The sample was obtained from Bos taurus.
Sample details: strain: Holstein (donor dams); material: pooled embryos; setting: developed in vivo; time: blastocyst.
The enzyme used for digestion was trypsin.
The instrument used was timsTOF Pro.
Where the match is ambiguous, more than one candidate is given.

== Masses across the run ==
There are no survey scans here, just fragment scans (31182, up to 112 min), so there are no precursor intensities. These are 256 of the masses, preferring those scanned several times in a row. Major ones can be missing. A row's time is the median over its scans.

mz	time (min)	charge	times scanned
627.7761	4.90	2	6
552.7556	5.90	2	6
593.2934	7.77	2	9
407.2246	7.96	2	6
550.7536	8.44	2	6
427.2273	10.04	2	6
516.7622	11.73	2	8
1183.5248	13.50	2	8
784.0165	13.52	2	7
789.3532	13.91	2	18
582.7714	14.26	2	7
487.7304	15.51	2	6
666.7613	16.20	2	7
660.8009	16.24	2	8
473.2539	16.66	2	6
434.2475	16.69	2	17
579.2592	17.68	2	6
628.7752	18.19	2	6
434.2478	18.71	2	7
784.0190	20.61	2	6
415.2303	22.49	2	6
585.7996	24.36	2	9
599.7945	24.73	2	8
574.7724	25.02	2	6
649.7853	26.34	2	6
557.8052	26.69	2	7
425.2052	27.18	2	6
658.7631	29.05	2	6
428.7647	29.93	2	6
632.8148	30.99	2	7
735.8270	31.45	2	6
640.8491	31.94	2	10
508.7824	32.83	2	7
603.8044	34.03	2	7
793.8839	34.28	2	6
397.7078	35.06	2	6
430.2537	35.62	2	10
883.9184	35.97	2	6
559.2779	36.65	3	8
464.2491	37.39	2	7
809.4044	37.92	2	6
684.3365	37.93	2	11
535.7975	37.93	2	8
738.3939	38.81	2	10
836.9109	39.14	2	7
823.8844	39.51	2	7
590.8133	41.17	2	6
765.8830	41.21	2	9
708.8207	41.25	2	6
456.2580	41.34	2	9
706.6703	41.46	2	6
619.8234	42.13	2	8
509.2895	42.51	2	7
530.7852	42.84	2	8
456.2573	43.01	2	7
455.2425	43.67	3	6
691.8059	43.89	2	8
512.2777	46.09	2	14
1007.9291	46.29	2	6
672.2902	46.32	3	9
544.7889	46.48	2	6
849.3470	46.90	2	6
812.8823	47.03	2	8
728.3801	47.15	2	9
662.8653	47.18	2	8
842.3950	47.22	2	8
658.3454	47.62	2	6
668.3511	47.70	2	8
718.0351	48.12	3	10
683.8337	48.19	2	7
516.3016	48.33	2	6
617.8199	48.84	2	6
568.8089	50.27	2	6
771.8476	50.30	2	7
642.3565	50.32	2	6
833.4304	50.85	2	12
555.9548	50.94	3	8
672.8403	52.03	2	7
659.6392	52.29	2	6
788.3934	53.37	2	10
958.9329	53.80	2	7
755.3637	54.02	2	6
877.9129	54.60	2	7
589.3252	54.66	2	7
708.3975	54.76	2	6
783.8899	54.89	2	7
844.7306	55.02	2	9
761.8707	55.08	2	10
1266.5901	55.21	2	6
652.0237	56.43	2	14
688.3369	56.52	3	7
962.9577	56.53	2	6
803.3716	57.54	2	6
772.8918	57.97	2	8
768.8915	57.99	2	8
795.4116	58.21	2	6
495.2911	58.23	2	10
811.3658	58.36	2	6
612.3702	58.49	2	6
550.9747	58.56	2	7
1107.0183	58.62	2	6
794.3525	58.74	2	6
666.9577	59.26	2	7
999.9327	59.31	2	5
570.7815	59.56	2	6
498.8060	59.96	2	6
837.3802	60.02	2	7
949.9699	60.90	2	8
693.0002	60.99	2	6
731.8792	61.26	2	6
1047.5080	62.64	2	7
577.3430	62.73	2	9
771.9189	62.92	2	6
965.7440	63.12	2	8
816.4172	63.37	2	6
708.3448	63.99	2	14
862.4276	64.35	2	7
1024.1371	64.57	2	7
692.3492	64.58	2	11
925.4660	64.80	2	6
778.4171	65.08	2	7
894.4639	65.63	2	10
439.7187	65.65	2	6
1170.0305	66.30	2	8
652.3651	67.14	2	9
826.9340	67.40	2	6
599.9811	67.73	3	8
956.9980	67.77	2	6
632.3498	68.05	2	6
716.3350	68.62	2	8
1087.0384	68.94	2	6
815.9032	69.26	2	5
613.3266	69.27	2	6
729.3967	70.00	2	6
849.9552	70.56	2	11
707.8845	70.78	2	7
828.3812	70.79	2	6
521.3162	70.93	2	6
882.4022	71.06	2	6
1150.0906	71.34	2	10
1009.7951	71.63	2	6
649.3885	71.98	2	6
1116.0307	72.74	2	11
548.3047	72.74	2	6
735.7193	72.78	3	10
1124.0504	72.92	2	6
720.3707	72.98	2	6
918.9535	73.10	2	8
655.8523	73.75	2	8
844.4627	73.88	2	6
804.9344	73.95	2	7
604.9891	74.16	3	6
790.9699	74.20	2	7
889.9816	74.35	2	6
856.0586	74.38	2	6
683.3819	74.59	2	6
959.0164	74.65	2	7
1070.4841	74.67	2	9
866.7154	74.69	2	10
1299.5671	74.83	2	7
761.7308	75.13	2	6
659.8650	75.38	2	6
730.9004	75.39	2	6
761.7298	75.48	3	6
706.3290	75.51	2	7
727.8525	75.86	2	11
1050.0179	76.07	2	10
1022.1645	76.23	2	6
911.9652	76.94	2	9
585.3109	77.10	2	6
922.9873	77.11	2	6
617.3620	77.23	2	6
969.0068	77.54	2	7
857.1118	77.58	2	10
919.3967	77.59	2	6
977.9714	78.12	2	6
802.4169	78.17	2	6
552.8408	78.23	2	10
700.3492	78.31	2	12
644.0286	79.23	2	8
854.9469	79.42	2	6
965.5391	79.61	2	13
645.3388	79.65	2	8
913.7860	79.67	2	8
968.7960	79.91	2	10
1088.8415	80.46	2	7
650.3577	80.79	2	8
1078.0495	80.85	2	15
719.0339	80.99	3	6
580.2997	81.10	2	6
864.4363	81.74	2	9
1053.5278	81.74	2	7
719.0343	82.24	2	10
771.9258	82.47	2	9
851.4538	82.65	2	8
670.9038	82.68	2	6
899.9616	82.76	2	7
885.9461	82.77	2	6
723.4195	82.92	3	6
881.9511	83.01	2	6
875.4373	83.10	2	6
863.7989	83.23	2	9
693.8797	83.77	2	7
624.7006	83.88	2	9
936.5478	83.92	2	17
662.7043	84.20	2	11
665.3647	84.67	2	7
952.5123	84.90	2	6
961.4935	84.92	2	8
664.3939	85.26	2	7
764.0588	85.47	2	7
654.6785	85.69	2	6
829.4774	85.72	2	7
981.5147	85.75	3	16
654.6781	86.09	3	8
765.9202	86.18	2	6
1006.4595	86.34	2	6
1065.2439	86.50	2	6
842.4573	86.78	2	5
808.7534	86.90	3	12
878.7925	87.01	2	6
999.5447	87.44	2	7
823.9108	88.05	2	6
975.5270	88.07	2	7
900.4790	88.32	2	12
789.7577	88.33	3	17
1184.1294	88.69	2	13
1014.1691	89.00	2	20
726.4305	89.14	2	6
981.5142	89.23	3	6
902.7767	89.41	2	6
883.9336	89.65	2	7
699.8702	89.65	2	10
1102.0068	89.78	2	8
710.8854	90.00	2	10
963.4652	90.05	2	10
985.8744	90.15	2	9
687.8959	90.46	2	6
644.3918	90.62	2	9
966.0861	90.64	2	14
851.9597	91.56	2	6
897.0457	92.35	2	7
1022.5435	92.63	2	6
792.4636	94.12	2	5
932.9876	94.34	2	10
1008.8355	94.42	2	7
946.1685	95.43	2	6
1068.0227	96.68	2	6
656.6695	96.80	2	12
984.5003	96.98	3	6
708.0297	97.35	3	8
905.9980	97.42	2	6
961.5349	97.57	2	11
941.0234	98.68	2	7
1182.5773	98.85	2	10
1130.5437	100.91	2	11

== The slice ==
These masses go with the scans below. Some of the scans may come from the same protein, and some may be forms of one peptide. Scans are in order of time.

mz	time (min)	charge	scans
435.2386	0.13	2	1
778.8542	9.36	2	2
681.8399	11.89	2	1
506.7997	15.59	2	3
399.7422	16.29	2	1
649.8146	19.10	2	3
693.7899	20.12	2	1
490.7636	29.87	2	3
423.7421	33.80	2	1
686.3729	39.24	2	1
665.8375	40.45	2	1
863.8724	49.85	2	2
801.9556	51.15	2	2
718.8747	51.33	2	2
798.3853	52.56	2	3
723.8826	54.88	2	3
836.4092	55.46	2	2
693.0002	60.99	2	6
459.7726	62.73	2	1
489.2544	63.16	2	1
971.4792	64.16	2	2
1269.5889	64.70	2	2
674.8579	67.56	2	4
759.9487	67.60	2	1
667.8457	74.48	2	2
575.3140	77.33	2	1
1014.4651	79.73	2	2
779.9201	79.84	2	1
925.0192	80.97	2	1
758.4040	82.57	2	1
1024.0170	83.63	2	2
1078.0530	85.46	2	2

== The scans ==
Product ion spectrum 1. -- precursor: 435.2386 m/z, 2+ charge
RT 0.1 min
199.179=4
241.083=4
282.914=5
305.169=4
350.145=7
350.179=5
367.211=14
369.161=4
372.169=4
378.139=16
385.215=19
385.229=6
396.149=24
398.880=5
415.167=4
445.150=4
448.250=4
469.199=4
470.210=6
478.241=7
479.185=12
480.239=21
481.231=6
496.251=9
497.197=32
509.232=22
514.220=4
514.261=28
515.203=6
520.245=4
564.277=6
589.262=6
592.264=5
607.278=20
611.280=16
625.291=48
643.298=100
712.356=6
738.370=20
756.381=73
Fragment matches: y3 +HTK (385.215), y4 +E (514.261), y5 +E (643.298), y6 +L (756.381), y3-H2O (367.211), y4-H2O (496.251), y5-H2O (625.291), y6-H2O (738.370), a2 (199.179), internal-EEH-H2O (378.139), internal-EEH (396.149), internal-EEHT (497.197), internal-LEEH (509.232)
Leading candidate: LLEEHTK
Estimated confidence: 0.98
Other contenders: none

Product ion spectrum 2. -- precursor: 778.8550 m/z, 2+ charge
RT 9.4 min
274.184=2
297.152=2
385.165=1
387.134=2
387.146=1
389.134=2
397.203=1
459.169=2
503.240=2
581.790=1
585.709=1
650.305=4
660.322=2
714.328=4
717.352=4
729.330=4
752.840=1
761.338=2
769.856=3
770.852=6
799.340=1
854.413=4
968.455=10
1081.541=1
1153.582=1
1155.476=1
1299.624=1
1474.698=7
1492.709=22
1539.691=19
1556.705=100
Fragment matches: y2 +VR (274.184), y5 +EEQ (660.322), y6 +G (717.352), y7 +H (854.413), y8 +N (968.455), y9 +L (1081.541), y11 +M(+15.99)A (1299.624), y11^2 (650.305), y12^2 +Q (714.328), b10 (1155.476), b3-H2O (387.134), p-H2O^2 (769.856), p (1556.705)
Leading candidate: EQM(+15.99)ALNHGEEQVR
Estimated confidence: 0.99
Other contenders: none

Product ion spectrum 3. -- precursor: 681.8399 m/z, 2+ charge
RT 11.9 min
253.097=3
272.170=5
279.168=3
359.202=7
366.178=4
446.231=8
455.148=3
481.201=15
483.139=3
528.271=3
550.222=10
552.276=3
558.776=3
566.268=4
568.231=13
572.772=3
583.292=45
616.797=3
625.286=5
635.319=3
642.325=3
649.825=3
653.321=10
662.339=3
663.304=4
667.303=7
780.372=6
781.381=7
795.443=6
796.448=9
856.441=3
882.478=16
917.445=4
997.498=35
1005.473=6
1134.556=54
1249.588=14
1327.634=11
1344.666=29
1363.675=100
Fragment matches: y2 +PR (272.170), y3 +S (359.202), y4 +S (446.231), y5 +H (583.292), y7 +LV (795.443), y8 +S (882.478), y9 +D (997.498), y10 +H (1134.556), y11 +D (1249.588), b3 +LDH (366.178), b4 +D (481.201), b5 +S (568.231), b7 +LV (780.372), b8 +H (917.445), y5-NH3 (566.268), y10-H2O^2 (558.776), b5-H2O (550.222), b6-H2O (663.304), internal-DHDS (455.148)
Leading candidate: LDHDSLVHSSPR
Estimated confidence: 0.99
Other contenders: none

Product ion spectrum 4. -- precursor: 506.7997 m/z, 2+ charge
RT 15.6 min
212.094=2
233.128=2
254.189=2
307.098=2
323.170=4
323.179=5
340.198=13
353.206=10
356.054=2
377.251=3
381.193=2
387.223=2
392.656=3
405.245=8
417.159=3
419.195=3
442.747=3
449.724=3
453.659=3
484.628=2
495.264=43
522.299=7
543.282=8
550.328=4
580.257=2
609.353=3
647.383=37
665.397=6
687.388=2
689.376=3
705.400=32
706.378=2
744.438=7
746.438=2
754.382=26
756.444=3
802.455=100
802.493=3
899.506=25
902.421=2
Fragment matches: y4 (495.264), y6 +PL (705.400), y6^2 (353.206), y7 +P (802.455), y8 +P (899.506), b4 (405.245), a4 (377.251), internal-PNK (340.198), internal-PLPNK (550.328), internal-PPLPNK (647.383)
Leading candidate: IPPPLPNKH
Estimated confidence: 0.99
Other contenders: none

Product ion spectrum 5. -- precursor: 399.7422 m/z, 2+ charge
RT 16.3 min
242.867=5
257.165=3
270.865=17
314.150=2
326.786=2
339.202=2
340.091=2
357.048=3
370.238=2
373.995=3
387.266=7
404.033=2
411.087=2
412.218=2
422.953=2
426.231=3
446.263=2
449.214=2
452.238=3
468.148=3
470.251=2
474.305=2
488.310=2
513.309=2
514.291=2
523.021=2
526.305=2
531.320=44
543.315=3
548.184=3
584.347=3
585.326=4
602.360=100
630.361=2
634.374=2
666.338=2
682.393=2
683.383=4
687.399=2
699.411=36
Fragment matches: y3 +LVR (387.266), y4 +S (474.305), y5 +G (531.320), y6 +A (602.360), y7 +P (699.411), b5 (412.218), y2-NH3 (257.165), y3-NH3 (370.238), y5-H2O (513.309), y5-NH3 (514.291), y6-H2O (584.347), y6-NH3 (585.326), y7-NH3 (682.393), internal-PAGSL (426.231)
Leading candidate: VPAGSLVR
Estimated confidence: 0.99
Other contenders: none

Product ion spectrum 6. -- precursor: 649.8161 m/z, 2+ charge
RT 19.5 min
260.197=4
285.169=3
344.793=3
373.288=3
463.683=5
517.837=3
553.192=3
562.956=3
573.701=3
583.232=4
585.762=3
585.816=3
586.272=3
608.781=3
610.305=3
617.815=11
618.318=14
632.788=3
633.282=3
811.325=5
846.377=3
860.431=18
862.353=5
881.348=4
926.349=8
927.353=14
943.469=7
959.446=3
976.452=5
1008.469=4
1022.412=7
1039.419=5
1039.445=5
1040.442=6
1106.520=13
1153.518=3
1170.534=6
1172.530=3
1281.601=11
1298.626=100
Fragment matches: y2 +LK (260.197), y3 +L (373.288), y7 (860.431), y9 +YM(+15.99) (1170.534), y9^2 (585.762), b6 (811.325), b7 +D (926.349), b7^2 (463.683), b8 +L (1039.445), y8-CH4SO (943.469), y9-NH3 (1153.518), b7-CH4SO (862.353), b8-NH3 (1022.412), p-CH4SO^2 (617.815), p (1298.626), p-CH4SO^2 isotope (618.318), b8 isotope (1040.442)
Leading candidate: KYM(+15.99)EENDLLK
Estimated confidence: 0.99
Other contenders: none

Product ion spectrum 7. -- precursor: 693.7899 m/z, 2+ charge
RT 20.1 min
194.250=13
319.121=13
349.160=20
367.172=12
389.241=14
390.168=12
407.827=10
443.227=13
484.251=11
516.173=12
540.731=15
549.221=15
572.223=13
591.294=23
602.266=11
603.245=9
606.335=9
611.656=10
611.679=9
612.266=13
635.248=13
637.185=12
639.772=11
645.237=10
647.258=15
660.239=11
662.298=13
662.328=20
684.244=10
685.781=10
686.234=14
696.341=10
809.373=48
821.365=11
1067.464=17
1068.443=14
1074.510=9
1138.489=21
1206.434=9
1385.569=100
Fragment matches: y3 +ELK (389.241), y5 +SD (591.294), y6 +A (662.328), y7 +M(+15.99) (809.373), y9 +EE (1067.464), y10 +A (1138.489)
Leading candidate: M(+15.99)TAEEM(+15.99)ASDELK
Estimated confidence: 0.99
Other contenders: none

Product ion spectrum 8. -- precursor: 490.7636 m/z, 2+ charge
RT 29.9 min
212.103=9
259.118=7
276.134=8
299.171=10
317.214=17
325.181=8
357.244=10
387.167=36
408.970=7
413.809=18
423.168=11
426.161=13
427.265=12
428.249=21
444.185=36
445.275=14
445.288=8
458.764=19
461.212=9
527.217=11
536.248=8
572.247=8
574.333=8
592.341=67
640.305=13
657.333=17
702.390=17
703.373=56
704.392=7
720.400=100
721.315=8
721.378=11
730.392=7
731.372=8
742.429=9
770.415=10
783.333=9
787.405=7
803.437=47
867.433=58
Fragment matches: y3 +GLK (317.214), y4 +Q (445.275), y5 +F (592.341), y6 +Q (720.400), y7 +M(+15.99) (867.433), b4 (536.248), y4-H2O (427.265), y4-NH3 (428.249), y6-NH3 (703.373), y7-CH4SO (803.437), b6-CH4SO (657.333), b7-CH4SO (770.415), p-CH4SO^2 (458.764), internal-QF (276.134), internal-QGL (299.171), internal-M(+15.99)QF (423.168), internal-QFQG (461.212)
Leading candidate: LM(+15.99)QFQGLK
Estimated confidence: 0.99
Other contenders: none

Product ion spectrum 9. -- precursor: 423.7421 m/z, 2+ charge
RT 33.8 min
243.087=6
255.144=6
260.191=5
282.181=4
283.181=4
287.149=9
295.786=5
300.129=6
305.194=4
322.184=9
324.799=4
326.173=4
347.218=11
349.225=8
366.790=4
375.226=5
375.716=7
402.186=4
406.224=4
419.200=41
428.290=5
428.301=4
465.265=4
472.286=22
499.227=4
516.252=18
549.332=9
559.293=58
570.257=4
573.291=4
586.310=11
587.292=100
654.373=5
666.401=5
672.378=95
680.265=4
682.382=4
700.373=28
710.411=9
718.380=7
Fragment matches: y2 +LK (260.191), y4 +PA (428.290), b3 +FRD (419.200), b4 +P (516.252), b5 +A (587.292), b6 +L (700.373), y6-NH3 (682.382), b2-NH3 (287.149), b4-NH3 (499.227), b5-NH3 (570.257), a5 (559.293), a6 (672.378), internal-PAL (282.181)
Leading candidate: FRDPALK
Estimated confidence: 0.45
Other contenders: FRDPAIK (confidence 0.45)
The I/L forms fit the peaks equally well.

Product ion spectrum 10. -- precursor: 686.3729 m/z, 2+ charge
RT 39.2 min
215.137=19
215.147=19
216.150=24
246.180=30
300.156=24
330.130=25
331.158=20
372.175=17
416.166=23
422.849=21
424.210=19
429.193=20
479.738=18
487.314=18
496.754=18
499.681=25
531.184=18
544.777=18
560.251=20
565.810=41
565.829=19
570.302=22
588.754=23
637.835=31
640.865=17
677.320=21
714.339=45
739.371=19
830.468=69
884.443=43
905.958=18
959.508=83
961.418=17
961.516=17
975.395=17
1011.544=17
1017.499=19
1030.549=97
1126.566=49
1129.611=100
Fragment matches: y2 +VK (246.180), y7 (830.468), y8 +E (959.508), y9 +A (1030.549), y10 +V (1129.611), b9 (1011.544), b10 +D (1126.566), a2 (215.137), internal-VAE (300.156), internal-EAE (330.130)
Leading candidate: EIVAEAERLDVK
Estimated confidence: 0.99
Other contenders: none

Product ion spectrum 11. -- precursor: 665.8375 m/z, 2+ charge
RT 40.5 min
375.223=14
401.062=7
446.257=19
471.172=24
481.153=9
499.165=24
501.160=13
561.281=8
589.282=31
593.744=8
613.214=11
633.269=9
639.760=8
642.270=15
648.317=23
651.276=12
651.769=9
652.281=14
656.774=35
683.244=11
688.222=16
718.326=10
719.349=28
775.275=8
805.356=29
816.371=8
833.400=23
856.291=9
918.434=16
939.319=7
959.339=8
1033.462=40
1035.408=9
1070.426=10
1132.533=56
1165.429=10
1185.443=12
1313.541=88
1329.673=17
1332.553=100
Fragment matches: y5 (589.282), y6 +E (718.326), y7 +S (805.356), y8 +L (918.434), y9 +D (1033.462), y10 +V (1132.533)
Leading candidate: VVVDLSEPTEDK
Estimated confidence: 0.99
Other contenders: none

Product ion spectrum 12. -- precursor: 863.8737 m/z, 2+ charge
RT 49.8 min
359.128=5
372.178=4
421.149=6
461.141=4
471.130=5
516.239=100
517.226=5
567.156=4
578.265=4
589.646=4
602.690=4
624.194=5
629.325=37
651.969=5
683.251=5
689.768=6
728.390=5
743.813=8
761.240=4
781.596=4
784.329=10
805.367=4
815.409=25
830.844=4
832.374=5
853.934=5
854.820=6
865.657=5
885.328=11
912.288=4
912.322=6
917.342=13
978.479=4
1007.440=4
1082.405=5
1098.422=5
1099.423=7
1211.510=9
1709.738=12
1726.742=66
Fragment matches: y4 (516.239), y5 +L (629.325), y6 +V (728.390), y8 +YS (978.479), b3 +LEE (372.178), b7 (912.322), b9 +SV (1098.422), b10 +L (1211.510), p (1726.742), b9 isotope (1099.423)
Leading candidate: LEEDDM(+15.99)YSVLPEDR
Estimated confidence: 0.90
Other contenders: none

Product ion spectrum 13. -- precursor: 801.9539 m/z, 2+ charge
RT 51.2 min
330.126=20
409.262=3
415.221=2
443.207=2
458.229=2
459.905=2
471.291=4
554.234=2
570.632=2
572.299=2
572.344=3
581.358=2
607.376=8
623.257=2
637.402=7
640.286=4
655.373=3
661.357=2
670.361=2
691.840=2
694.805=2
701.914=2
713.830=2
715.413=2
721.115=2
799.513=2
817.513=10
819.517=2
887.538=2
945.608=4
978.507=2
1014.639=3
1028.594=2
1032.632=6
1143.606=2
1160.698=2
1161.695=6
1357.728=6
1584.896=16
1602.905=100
Fragment matches: y5 (607.376), y7 +PI (817.513), y7^2 (409.262), y8 +K (945.608), y9 +S (1032.632), y10 +Q (1160.698), y11^2 +I (637.402), y12^2 +E (701.914), b3 +EAE (330.126), b4 +I (443.207), b10 (1143.606), b10^2 (572.299), b12 +IT (1357.728), y7-H2O (799.513), y9-H2O (1014.639), y10-NH3^2 (572.344), b5-NH3 (554.234), b6-H2O (640.286), b9-H2O (978.507), b12-H2O^2 (670.361), p (1602.905), internal-PIFI (471.291)
Leading candidate: EAEIQSKPIFITVK
Estimated confidence: 0.99
Other contenders: none

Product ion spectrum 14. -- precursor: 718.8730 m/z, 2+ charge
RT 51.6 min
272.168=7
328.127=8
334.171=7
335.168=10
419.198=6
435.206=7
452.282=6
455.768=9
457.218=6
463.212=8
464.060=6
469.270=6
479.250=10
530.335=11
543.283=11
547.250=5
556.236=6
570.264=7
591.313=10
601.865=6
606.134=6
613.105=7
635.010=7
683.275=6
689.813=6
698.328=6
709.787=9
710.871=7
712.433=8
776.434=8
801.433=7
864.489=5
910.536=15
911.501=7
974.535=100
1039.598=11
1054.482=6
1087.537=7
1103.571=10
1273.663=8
Fragment matches: y5 (530.335), y7 +M(+15.99)V (776.434), y9 +PT (974.535), y10 +E (1103.571), y12 +GI (1273.663), b3 +YGI (334.171), b4 +E (463.212), y7-CH4SO (712.433), y9-CH4SO (910.536), y9-NH3^2 (479.250), y10-H2O^2 (543.283)
Leading candidate: YGIEPTM(+15.99)VVQGVK
Estimated confidence: 0.90
Other contenders: none

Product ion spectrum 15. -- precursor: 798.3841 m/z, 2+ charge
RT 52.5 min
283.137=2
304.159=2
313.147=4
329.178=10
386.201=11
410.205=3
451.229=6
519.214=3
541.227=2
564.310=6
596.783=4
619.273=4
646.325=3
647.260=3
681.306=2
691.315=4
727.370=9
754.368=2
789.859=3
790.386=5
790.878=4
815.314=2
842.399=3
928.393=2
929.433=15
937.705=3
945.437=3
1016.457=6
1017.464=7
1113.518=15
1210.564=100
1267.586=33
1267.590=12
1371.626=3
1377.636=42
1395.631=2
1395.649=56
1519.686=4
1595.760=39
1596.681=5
Fragment matches: y2 +ER (304.159), y3 +F (451.229), y4 +I (564.310), y5 +Y (727.370), y6 +D (842.399), y7 +S (929.433), y8 +S (1016.457), y9 +P (1113.518), y10 +P (1210.564), y11 +G (1267.590), y12 +Q (1395.649), b3 +TVQ (329.178), b4 +G (386.201), b8 (754.368), y10-H2O^2 (596.783), y12-H2O (1377.636), p-NH3^2 (789.859), p (1595.760), internal-QGP (283.137), internal-PPSSDY (647.260), y8 isotope (1017.464)
Leading candidate: TVQGPPSSDYIFER
Estimated confidence: 0.99
Other contenders: none

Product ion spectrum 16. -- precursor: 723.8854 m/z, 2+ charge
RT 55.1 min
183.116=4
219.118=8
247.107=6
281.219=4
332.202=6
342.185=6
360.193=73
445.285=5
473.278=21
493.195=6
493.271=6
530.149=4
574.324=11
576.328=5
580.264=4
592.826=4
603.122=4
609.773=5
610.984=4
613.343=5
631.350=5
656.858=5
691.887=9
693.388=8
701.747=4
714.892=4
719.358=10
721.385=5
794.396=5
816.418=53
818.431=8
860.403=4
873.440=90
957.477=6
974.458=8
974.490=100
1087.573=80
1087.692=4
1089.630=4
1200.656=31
Fragment matches: y4 (493.271), y6 +PE (719.358), y7 +P (816.418), y8 +G (873.440), y9 +T (974.490), y10 +I (1087.573), y11 +I (1200.656), b2 +M(+15.99)V (247.107), b3 +I (360.193), b4 +I (473.278), b5 +T (574.324), b6 +G (631.350), y9-NH3 (957.477), b3-H2O (342.185), b6-H2O (613.343), a2 (219.118), a3 (332.202), a4 (445.285), p-CH4SO^2 (691.887)
Leading candidate: M(+15.99)VIITGPPEAQFK
Estimated confidence: 0.99
Other contenders: none

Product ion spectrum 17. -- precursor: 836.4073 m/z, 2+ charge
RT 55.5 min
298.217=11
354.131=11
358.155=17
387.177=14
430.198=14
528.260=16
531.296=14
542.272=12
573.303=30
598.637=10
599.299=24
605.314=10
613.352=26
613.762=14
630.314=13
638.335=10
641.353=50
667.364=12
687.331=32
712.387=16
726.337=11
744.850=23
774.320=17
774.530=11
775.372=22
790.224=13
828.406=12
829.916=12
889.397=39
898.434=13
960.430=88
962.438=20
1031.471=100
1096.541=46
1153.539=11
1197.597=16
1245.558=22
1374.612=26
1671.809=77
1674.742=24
Fragment matches: y5 (573.303), y6 +G (630.314), y7 +G (687.331), y9 +DS (889.397), y10 +A (960.430), y11 +A (1031.471), y13 +DV (1245.558), y14 +E (1374.612), b3 +LAL (298.217), b5 +ED (542.272), b6 +V (641.353), b7 +A (712.387), b9 +AD (898.434), a6 (613.352), p (1671.809)
Leading candidate: LALEDVAADSGGPVSDR
Estimated confidence: 0.99
Other contenders: none

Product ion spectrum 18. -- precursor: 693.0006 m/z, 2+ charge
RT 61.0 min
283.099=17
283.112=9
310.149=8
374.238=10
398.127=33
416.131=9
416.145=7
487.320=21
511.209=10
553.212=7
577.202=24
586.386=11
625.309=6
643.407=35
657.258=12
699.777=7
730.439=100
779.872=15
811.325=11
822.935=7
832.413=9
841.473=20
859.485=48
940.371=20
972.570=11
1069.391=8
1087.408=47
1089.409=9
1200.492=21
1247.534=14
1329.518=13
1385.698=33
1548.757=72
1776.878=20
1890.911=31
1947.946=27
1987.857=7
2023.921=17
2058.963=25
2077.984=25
Fragment matches: none made
Leading candidate: no confident match

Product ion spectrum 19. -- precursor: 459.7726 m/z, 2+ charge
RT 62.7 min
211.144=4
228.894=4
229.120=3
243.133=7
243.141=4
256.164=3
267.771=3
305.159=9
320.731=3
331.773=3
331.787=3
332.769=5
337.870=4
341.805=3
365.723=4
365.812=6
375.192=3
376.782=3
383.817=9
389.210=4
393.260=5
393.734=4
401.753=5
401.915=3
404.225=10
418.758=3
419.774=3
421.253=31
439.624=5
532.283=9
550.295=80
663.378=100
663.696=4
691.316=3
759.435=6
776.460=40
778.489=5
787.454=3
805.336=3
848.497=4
Fragment matches: y3 +VFR (421.253), y4 +E (550.295), y5 +L (663.378), y6 +L (776.460), b3 +AAL (256.164), y2-NH3 (305.159), y3-NH3 (404.225), y4-H2O (532.283), y6-NH3 (759.435), internal-LE (243.133)
Leading candidate: AALLEVFR
Estimated confidence: 0.99
Other contenders: none

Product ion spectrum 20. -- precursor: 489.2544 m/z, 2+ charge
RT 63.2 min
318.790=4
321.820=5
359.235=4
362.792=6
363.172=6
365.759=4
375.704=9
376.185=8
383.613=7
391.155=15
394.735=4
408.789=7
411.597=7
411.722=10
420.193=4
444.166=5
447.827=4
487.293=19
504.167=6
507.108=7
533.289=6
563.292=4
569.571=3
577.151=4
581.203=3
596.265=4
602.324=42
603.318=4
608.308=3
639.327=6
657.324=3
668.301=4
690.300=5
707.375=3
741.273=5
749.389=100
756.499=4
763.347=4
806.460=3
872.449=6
Fragment matches: y3 +LAR (359.235), y4 +Q (487.293), y5 +D (602.324), y6 +F (749.389), b3 +DIF (376.185), internal-FDQ (391.155)
Leading candidate: DIFDQLAR
Estimated confidence: 0.99
Other contenders: none

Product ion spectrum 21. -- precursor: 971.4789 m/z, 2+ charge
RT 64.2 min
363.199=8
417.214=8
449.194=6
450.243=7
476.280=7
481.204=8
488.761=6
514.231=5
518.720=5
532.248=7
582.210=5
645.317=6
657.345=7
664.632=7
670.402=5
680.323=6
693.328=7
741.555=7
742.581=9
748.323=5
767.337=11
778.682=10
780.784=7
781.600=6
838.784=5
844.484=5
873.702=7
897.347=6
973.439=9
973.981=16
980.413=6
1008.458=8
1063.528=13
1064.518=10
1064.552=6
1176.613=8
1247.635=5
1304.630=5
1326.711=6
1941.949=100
Fragment matches: y3 +STR (363.199), y4 +I (476.280), y11 (1063.528), y12 +L (1176.613), y13 +A (1247.635), b4 (417.214), b5 +D (532.248), b9 (1008.458), b5-H2O (514.231), b7-H2O (748.323), p (1941.949)
Leading candidate: IGM(+15.99)VDYALESGGASVISTR
Estimated confidence: 0.90
Other contenders: none

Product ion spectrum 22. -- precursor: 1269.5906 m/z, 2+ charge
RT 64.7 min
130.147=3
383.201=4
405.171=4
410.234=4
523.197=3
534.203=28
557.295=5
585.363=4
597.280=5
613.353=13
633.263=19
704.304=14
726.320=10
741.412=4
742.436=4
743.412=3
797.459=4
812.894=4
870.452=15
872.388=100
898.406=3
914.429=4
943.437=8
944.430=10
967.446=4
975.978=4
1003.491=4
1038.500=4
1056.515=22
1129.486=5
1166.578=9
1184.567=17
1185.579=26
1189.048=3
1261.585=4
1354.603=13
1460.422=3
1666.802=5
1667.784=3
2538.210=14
Fragment matches: y4 (534.203), y5 +V (633.263), y6 +A (704.304), y8 +PA (872.388), y9 +A (943.437), y11 +DA (1129.486), y13 +PQ (1354.603), b6 (613.353), b7 +Q (741.412), b8 +E (870.452), b10 +GE (1056.515), b11 +Q (1184.567), b16 (1666.802), b10-H2O (1038.500), b11-H2O (1166.578), internal-PAAVEE (597.280)
Leading candidate: LEALSVQEGEQPQDAAPAAVEEEQ
Estimated confidence: 0.90
Other contenders: none

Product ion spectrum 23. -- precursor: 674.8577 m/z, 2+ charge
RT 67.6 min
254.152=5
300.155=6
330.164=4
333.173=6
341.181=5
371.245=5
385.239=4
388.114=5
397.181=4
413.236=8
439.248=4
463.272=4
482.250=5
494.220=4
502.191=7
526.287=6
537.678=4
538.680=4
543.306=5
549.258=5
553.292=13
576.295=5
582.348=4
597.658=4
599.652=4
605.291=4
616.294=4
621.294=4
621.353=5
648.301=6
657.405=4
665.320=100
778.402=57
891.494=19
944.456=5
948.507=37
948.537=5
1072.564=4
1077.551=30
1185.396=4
Fragment matches: y5 (665.320), y6 +L (778.402), y7 +L (891.494), y8 +G (948.507), y9 +E (1077.551), y5-NH3 (648.301), b6-H2O (553.292), internal-LEG (300.155), internal-SLE (330.164), internal-LEGL (413.236)
Leading candidate: ASLEGLLPYTER
Estimated confidence: 0.90
Other contenders: none

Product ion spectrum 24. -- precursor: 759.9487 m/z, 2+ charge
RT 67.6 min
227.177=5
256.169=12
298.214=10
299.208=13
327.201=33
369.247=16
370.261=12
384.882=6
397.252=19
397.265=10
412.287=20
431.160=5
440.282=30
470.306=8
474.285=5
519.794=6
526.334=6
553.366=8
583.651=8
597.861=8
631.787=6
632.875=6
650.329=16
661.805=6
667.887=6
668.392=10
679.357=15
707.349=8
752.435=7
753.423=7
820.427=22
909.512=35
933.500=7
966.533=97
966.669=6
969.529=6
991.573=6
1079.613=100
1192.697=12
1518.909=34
Fragment matches: y3 +HIK (397.252), y6 +DQI (753.423), y8 +GV (909.512), y9 +G (966.533), y10 +L (1079.613), y11 +I (1192.697), y13^2 +AA (667.887), b3 +LAA (256.169), b4 +A (327.201), b5 +I (440.282), b6 +L (553.366), a4 (299.208), a5 (412.287), internal-AAIL (369.247)
Leading candidate: LAAAILGGVDQIHIK
Estimated confidence: 0.99
Other contenders: none

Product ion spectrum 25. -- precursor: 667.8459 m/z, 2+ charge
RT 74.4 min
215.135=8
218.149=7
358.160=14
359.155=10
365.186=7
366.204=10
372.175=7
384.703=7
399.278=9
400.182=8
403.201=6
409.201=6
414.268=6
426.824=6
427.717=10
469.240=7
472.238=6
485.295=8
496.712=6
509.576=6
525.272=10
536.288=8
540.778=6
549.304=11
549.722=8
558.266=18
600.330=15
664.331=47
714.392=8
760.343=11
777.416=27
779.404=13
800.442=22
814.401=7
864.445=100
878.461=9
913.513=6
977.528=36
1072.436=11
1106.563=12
Fragment matches: y2 +AK (218.149), y3 +M(+15.99) (365.186), y5 +AL (549.304), y6 +D (664.331), y7 +I (777.416), y8 +S (864.445), y9 +I (977.528), y10 +E (1106.563), b3 +DLE (358.160), y4-CH4SO (414.268), y6-CH4SO (600.330), y8-CH4SO (800.442), internal-ALM(+15.99)A (403.201)
Leading candidate: DLEISIDALM(+15.99)AK
Estimated confidence: 0.99
Other contenders: none

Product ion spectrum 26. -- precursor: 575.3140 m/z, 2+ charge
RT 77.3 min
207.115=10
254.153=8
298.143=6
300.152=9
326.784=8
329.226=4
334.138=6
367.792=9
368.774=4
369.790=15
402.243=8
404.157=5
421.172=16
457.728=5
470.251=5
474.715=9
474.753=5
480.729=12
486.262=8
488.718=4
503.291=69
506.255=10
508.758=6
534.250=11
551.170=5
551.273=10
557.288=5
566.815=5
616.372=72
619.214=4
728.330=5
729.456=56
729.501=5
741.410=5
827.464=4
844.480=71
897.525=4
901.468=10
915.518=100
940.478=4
Fragment matches: y3 +NLR (402.243), y4 +T (503.291), y5 +I (616.372), y6 +L (729.456), y7 +D (844.480), y8 +A (915.518), b4 (421.172), b5 +L (534.250), y4-NH3 (486.262), a5 (506.255), internal-ADL (300.152), internal-FAD (334.138)
Leading candidate: SFADLITNLR
Estimated confidence: 0.99
Other contenders: none

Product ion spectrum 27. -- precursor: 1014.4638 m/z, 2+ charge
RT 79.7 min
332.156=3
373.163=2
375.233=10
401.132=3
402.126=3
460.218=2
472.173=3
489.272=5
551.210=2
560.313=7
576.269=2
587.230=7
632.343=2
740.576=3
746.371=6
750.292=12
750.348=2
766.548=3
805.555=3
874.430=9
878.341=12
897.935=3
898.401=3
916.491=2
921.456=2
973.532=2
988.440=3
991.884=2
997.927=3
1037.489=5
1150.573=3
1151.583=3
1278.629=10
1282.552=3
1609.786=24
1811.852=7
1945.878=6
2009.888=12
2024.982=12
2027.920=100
Fragment matches: y3 +SLR (375.233), y4 +N (489.272), y5 +A (560.313), y7 +DA (746.371), y8 +Q (874.430), y9 +Y (1037.489), y10 +L (1150.573), y11 +Q (1278.629), y14 +PAY (1609.786), y16 +SD (1811.852), b6 (587.230), b7 +Y (750.292), b8 +Q (878.341), b11 +LYQ (1282.552), b4-H2O (401.132), p (2027.920), internal-PAY (332.156), internal-PAYQ (460.218), y10 isotope (1151.583)
Leading candidate: SESDPAYQLYQDAANSLR
Estimated confidence: 0.99
Other contenders: none

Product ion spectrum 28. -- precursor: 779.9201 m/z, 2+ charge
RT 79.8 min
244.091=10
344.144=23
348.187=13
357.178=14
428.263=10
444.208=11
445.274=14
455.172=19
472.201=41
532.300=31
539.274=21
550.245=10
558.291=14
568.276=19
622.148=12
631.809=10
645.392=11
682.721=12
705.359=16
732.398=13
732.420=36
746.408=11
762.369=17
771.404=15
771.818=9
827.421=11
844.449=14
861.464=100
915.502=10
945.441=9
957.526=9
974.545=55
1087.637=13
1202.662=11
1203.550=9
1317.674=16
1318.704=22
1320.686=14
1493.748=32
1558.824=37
Fragment matches: y4 (445.274), y5 +S (532.300), y6 +L (645.392), y7 +S (732.420), y8 +E (861.464), y9 +L (974.545), y10 +I (1087.637), y11 +D (1202.662), y12 +D (1317.674), b3 +LQD (357.178), b4 +D (472.201), b7 +ILE (827.421), y8-NH3 (844.449), y9-NH3 (957.526), b4-NH3 (455.172), a4 (444.208), p-NH3^2 (771.404), p (1558.824), internal-QD (244.091), internal-DDI (344.144)
Leading candidate: LQDDILESLSQGIK
Estimated confidence: 0.99
Other contenders: none

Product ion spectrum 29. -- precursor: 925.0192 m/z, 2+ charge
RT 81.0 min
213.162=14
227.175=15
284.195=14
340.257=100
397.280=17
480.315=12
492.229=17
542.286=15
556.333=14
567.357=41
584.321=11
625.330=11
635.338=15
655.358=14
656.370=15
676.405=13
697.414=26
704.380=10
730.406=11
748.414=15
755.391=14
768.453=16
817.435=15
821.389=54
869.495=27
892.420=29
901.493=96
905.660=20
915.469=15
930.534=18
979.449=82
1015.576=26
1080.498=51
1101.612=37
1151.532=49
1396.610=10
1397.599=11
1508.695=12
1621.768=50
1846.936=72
Fragment matches: y8 (901.493), y10 +SI (1101.612), b2 +VL (213.162), b3 +A (284.195), b4 +I (397.280), b7 +TSY (748.414), b5-H2O (480.315), b6-H2O (567.357), b7-H2O (730.406), b8-H2O (817.435), b9-H2O (930.534)
Leading candidate: VLAITSYSIPESIQSLK
Estimated confidence: 0.90
Other contenders: none
Probably co-isolated: ILLLDEATSALDTESEK [z=2] - b2 (227.175), b3 (340.257), y4 (492.229), b6 (697.414), y7 (821.389), b8 (869.495), y8 (892.420), y9 (979.449), y10 (1080.498), y11 (1151.532), y14 (1508.695), y15 (1621.768)

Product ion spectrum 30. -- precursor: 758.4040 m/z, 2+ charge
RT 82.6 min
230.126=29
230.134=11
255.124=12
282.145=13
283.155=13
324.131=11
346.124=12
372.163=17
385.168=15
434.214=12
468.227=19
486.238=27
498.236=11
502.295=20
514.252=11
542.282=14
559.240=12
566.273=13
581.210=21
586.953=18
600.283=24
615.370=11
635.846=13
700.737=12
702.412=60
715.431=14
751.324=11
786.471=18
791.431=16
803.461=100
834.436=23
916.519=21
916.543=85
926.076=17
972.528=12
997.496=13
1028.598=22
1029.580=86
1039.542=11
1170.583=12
Fragment matches: y4 (502.295), y5 +I (615.370), y6 +S (702.412), y7 +T (803.461), y8 +L (916.543), b4 (486.238), b5 +N (600.283), y11-NH3^2 (635.846), b3-H2O (282.145), b4-H2O (468.227), b9-NH3 (997.496), internal-AWN (372.163)
Leading candidate: EVAWNLTSIDLVR
Estimated confidence: 0.99
Other contenders: none

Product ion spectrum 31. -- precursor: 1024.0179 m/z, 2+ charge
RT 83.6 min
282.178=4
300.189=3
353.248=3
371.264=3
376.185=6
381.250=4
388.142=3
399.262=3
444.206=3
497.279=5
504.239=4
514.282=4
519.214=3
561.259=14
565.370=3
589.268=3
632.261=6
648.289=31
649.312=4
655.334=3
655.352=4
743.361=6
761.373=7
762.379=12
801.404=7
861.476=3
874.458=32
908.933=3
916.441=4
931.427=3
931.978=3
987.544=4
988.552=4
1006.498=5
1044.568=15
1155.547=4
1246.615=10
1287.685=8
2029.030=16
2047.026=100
Fragment matches: y3 +DNK (376.185), y5 +GA (504.239), y6 +G (561.259), y7 +S (648.289), y8 +L (761.373), y9 +L (874.458), y10 +L (987.544), y11 +G (1044.568), y13 +DS (1246.615), b3 +VLS (300.189), b4 +V (399.262), b5 +D (514.282), b7 +WT (801.404), b8 +D (916.441), y8-H2O (743.361), y18-H2O^2 (908.933), b3-H2O (282.178), b4-H2O (381.250), b11-H2O (1155.547), a4 (371.264), p (2047.026), y10 isotope (988.552)
Leading candidate: VLSVDWTDSGLLLSGGADNK
Estimated confidence: 0.99
Other contenders: none

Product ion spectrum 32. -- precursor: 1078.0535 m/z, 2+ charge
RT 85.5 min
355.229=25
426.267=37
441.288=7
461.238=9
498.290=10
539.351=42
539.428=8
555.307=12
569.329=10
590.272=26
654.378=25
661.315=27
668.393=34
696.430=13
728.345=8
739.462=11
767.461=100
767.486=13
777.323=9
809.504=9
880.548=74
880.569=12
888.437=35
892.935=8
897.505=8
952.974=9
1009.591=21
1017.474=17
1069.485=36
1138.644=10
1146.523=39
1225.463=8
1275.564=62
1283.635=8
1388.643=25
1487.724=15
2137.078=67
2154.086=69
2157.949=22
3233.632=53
Fragment matches: y4 (461.238), y5 +E (590.272), y6 +A (661.315), y8 +NL (888.437), y9 +E (1017.474), y10 +E (1146.523), y11 +E (1275.564), y12 +L (1388.643), y13 +V (1487.724), b4 (355.229), b5 +A (426.267), b6 +L (539.351), b7 +E (668.393), b8 +V (767.461), b9 +L (880.548), b10 +E (1009.591), b11 +E (1138.644), a8 (739.462)
Leading candidate: VAIAALEVLEEENLAENAEK
Estimated confidence: 0.99
Other contenders: none

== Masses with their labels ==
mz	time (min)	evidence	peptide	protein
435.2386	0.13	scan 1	LLEEHTK	BCAP31
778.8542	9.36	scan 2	EQM(+15.99)ALNHGEEQVR	BPGM
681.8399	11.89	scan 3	LDHDSLVHSSPR	PTGFRN
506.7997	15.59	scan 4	IPPPLPNKH	CKMT1
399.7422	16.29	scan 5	VPAGSLVR	PTGFRN
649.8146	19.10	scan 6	KYM(+15.99)EENDLLK	BCAP31
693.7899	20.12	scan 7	M(+15.99)TAEEM(+15.99)ASDELK	TCEA1
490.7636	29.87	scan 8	LM(+15.99)QFQGLK	LGMN
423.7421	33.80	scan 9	FRDPALK (I or L uncertain)	RPL27
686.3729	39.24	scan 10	EIVAEAERLDVK	EIF5
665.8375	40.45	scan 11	VVVDLSEPTEDK	TRMT1
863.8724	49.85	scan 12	LEEDDM(+15.99)YSVLPEDR	Multidrug resistance-associated protein 4 (G3MW12)
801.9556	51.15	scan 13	EAEIQSKPIFITVK	PTGFRN
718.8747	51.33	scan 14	YGIEPTM(+15.99)VVQGVK	UBA6
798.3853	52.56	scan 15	TVQGPPSSDYIFER	OAT
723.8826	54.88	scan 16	M(+15.99)VIITGPPEAQFK	IGF2BP3
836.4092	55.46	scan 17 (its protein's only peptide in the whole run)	LALEDVAADSGGPVSDR	TDRP (rests on one peptide)
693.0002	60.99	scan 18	not assigned	-
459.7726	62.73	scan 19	AALLEVFR	MCM3
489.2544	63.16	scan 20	DIFDQLAR	MCM3
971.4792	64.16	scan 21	IGM(+15.99)VDYALESGGASVISTR	SUN2
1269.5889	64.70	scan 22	LEALSVQEGEQPQDAAPAAVEEEQ	RANBP1
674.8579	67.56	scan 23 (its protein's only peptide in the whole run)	ASLEGLLPYTER	TBL3 (rests on one peptide)
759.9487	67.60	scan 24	LAAAILGGVDQIHIK	FBL
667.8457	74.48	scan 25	DLEISIDALM(+15.99)AK	MYO6
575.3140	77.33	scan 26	SFADLITNLR	Multidrug resistance-associated protein 4 (G3MW12)
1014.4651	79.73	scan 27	SESDPAYQLYQDAANSLR	PDIA4
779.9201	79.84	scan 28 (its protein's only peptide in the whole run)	LQDDILESLSQGIK	DENND2D (rests on one peptide)
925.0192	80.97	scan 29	VLAITSYSIPESIQSLK	ST3GAL4
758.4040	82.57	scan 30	EVAWNLTSIDLVR	ACOX1
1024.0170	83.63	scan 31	VLSVDWTDSGLLLSGGADNK	WDR12
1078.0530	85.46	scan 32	VAIAALEVLEEENLAENAEK	OAT

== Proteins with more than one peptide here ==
- Scans 1 and 6: 2 peptides of B-cell receptor-associated protein (BCAP31, Q5E9F1). These scans cover residues 149-158 and 225-231 of its 245 residues.
- Scans 3, 5 and 13: 3 peptides of Prostaglandin F2 receptor negative regulator (PTGFRN, F1MT41). These scans cover residues 26-33, 334-345 and 809-822 of its 879 residues.
- Scans 12 and 26: 2 peptides of Multidrug resistance-associated protein 4 (LOC515333, G3MW12). These scans cover residues 39-52 and 294-303 of its 1288 residues.
- Scans 15 and 32: 2 peptides of Ornithine aminotransferase, mitochondrial (OAT, Q3ZCF5). These scans cover residues 33-46 and 332-351 of its 439 residues.
- Scans 19 and 20: 2 peptides of DNA replication licensing factor MCM3 (MCM3, A4FUD9). These scans cover residues 294-301 and 749-756 of its 808 residues.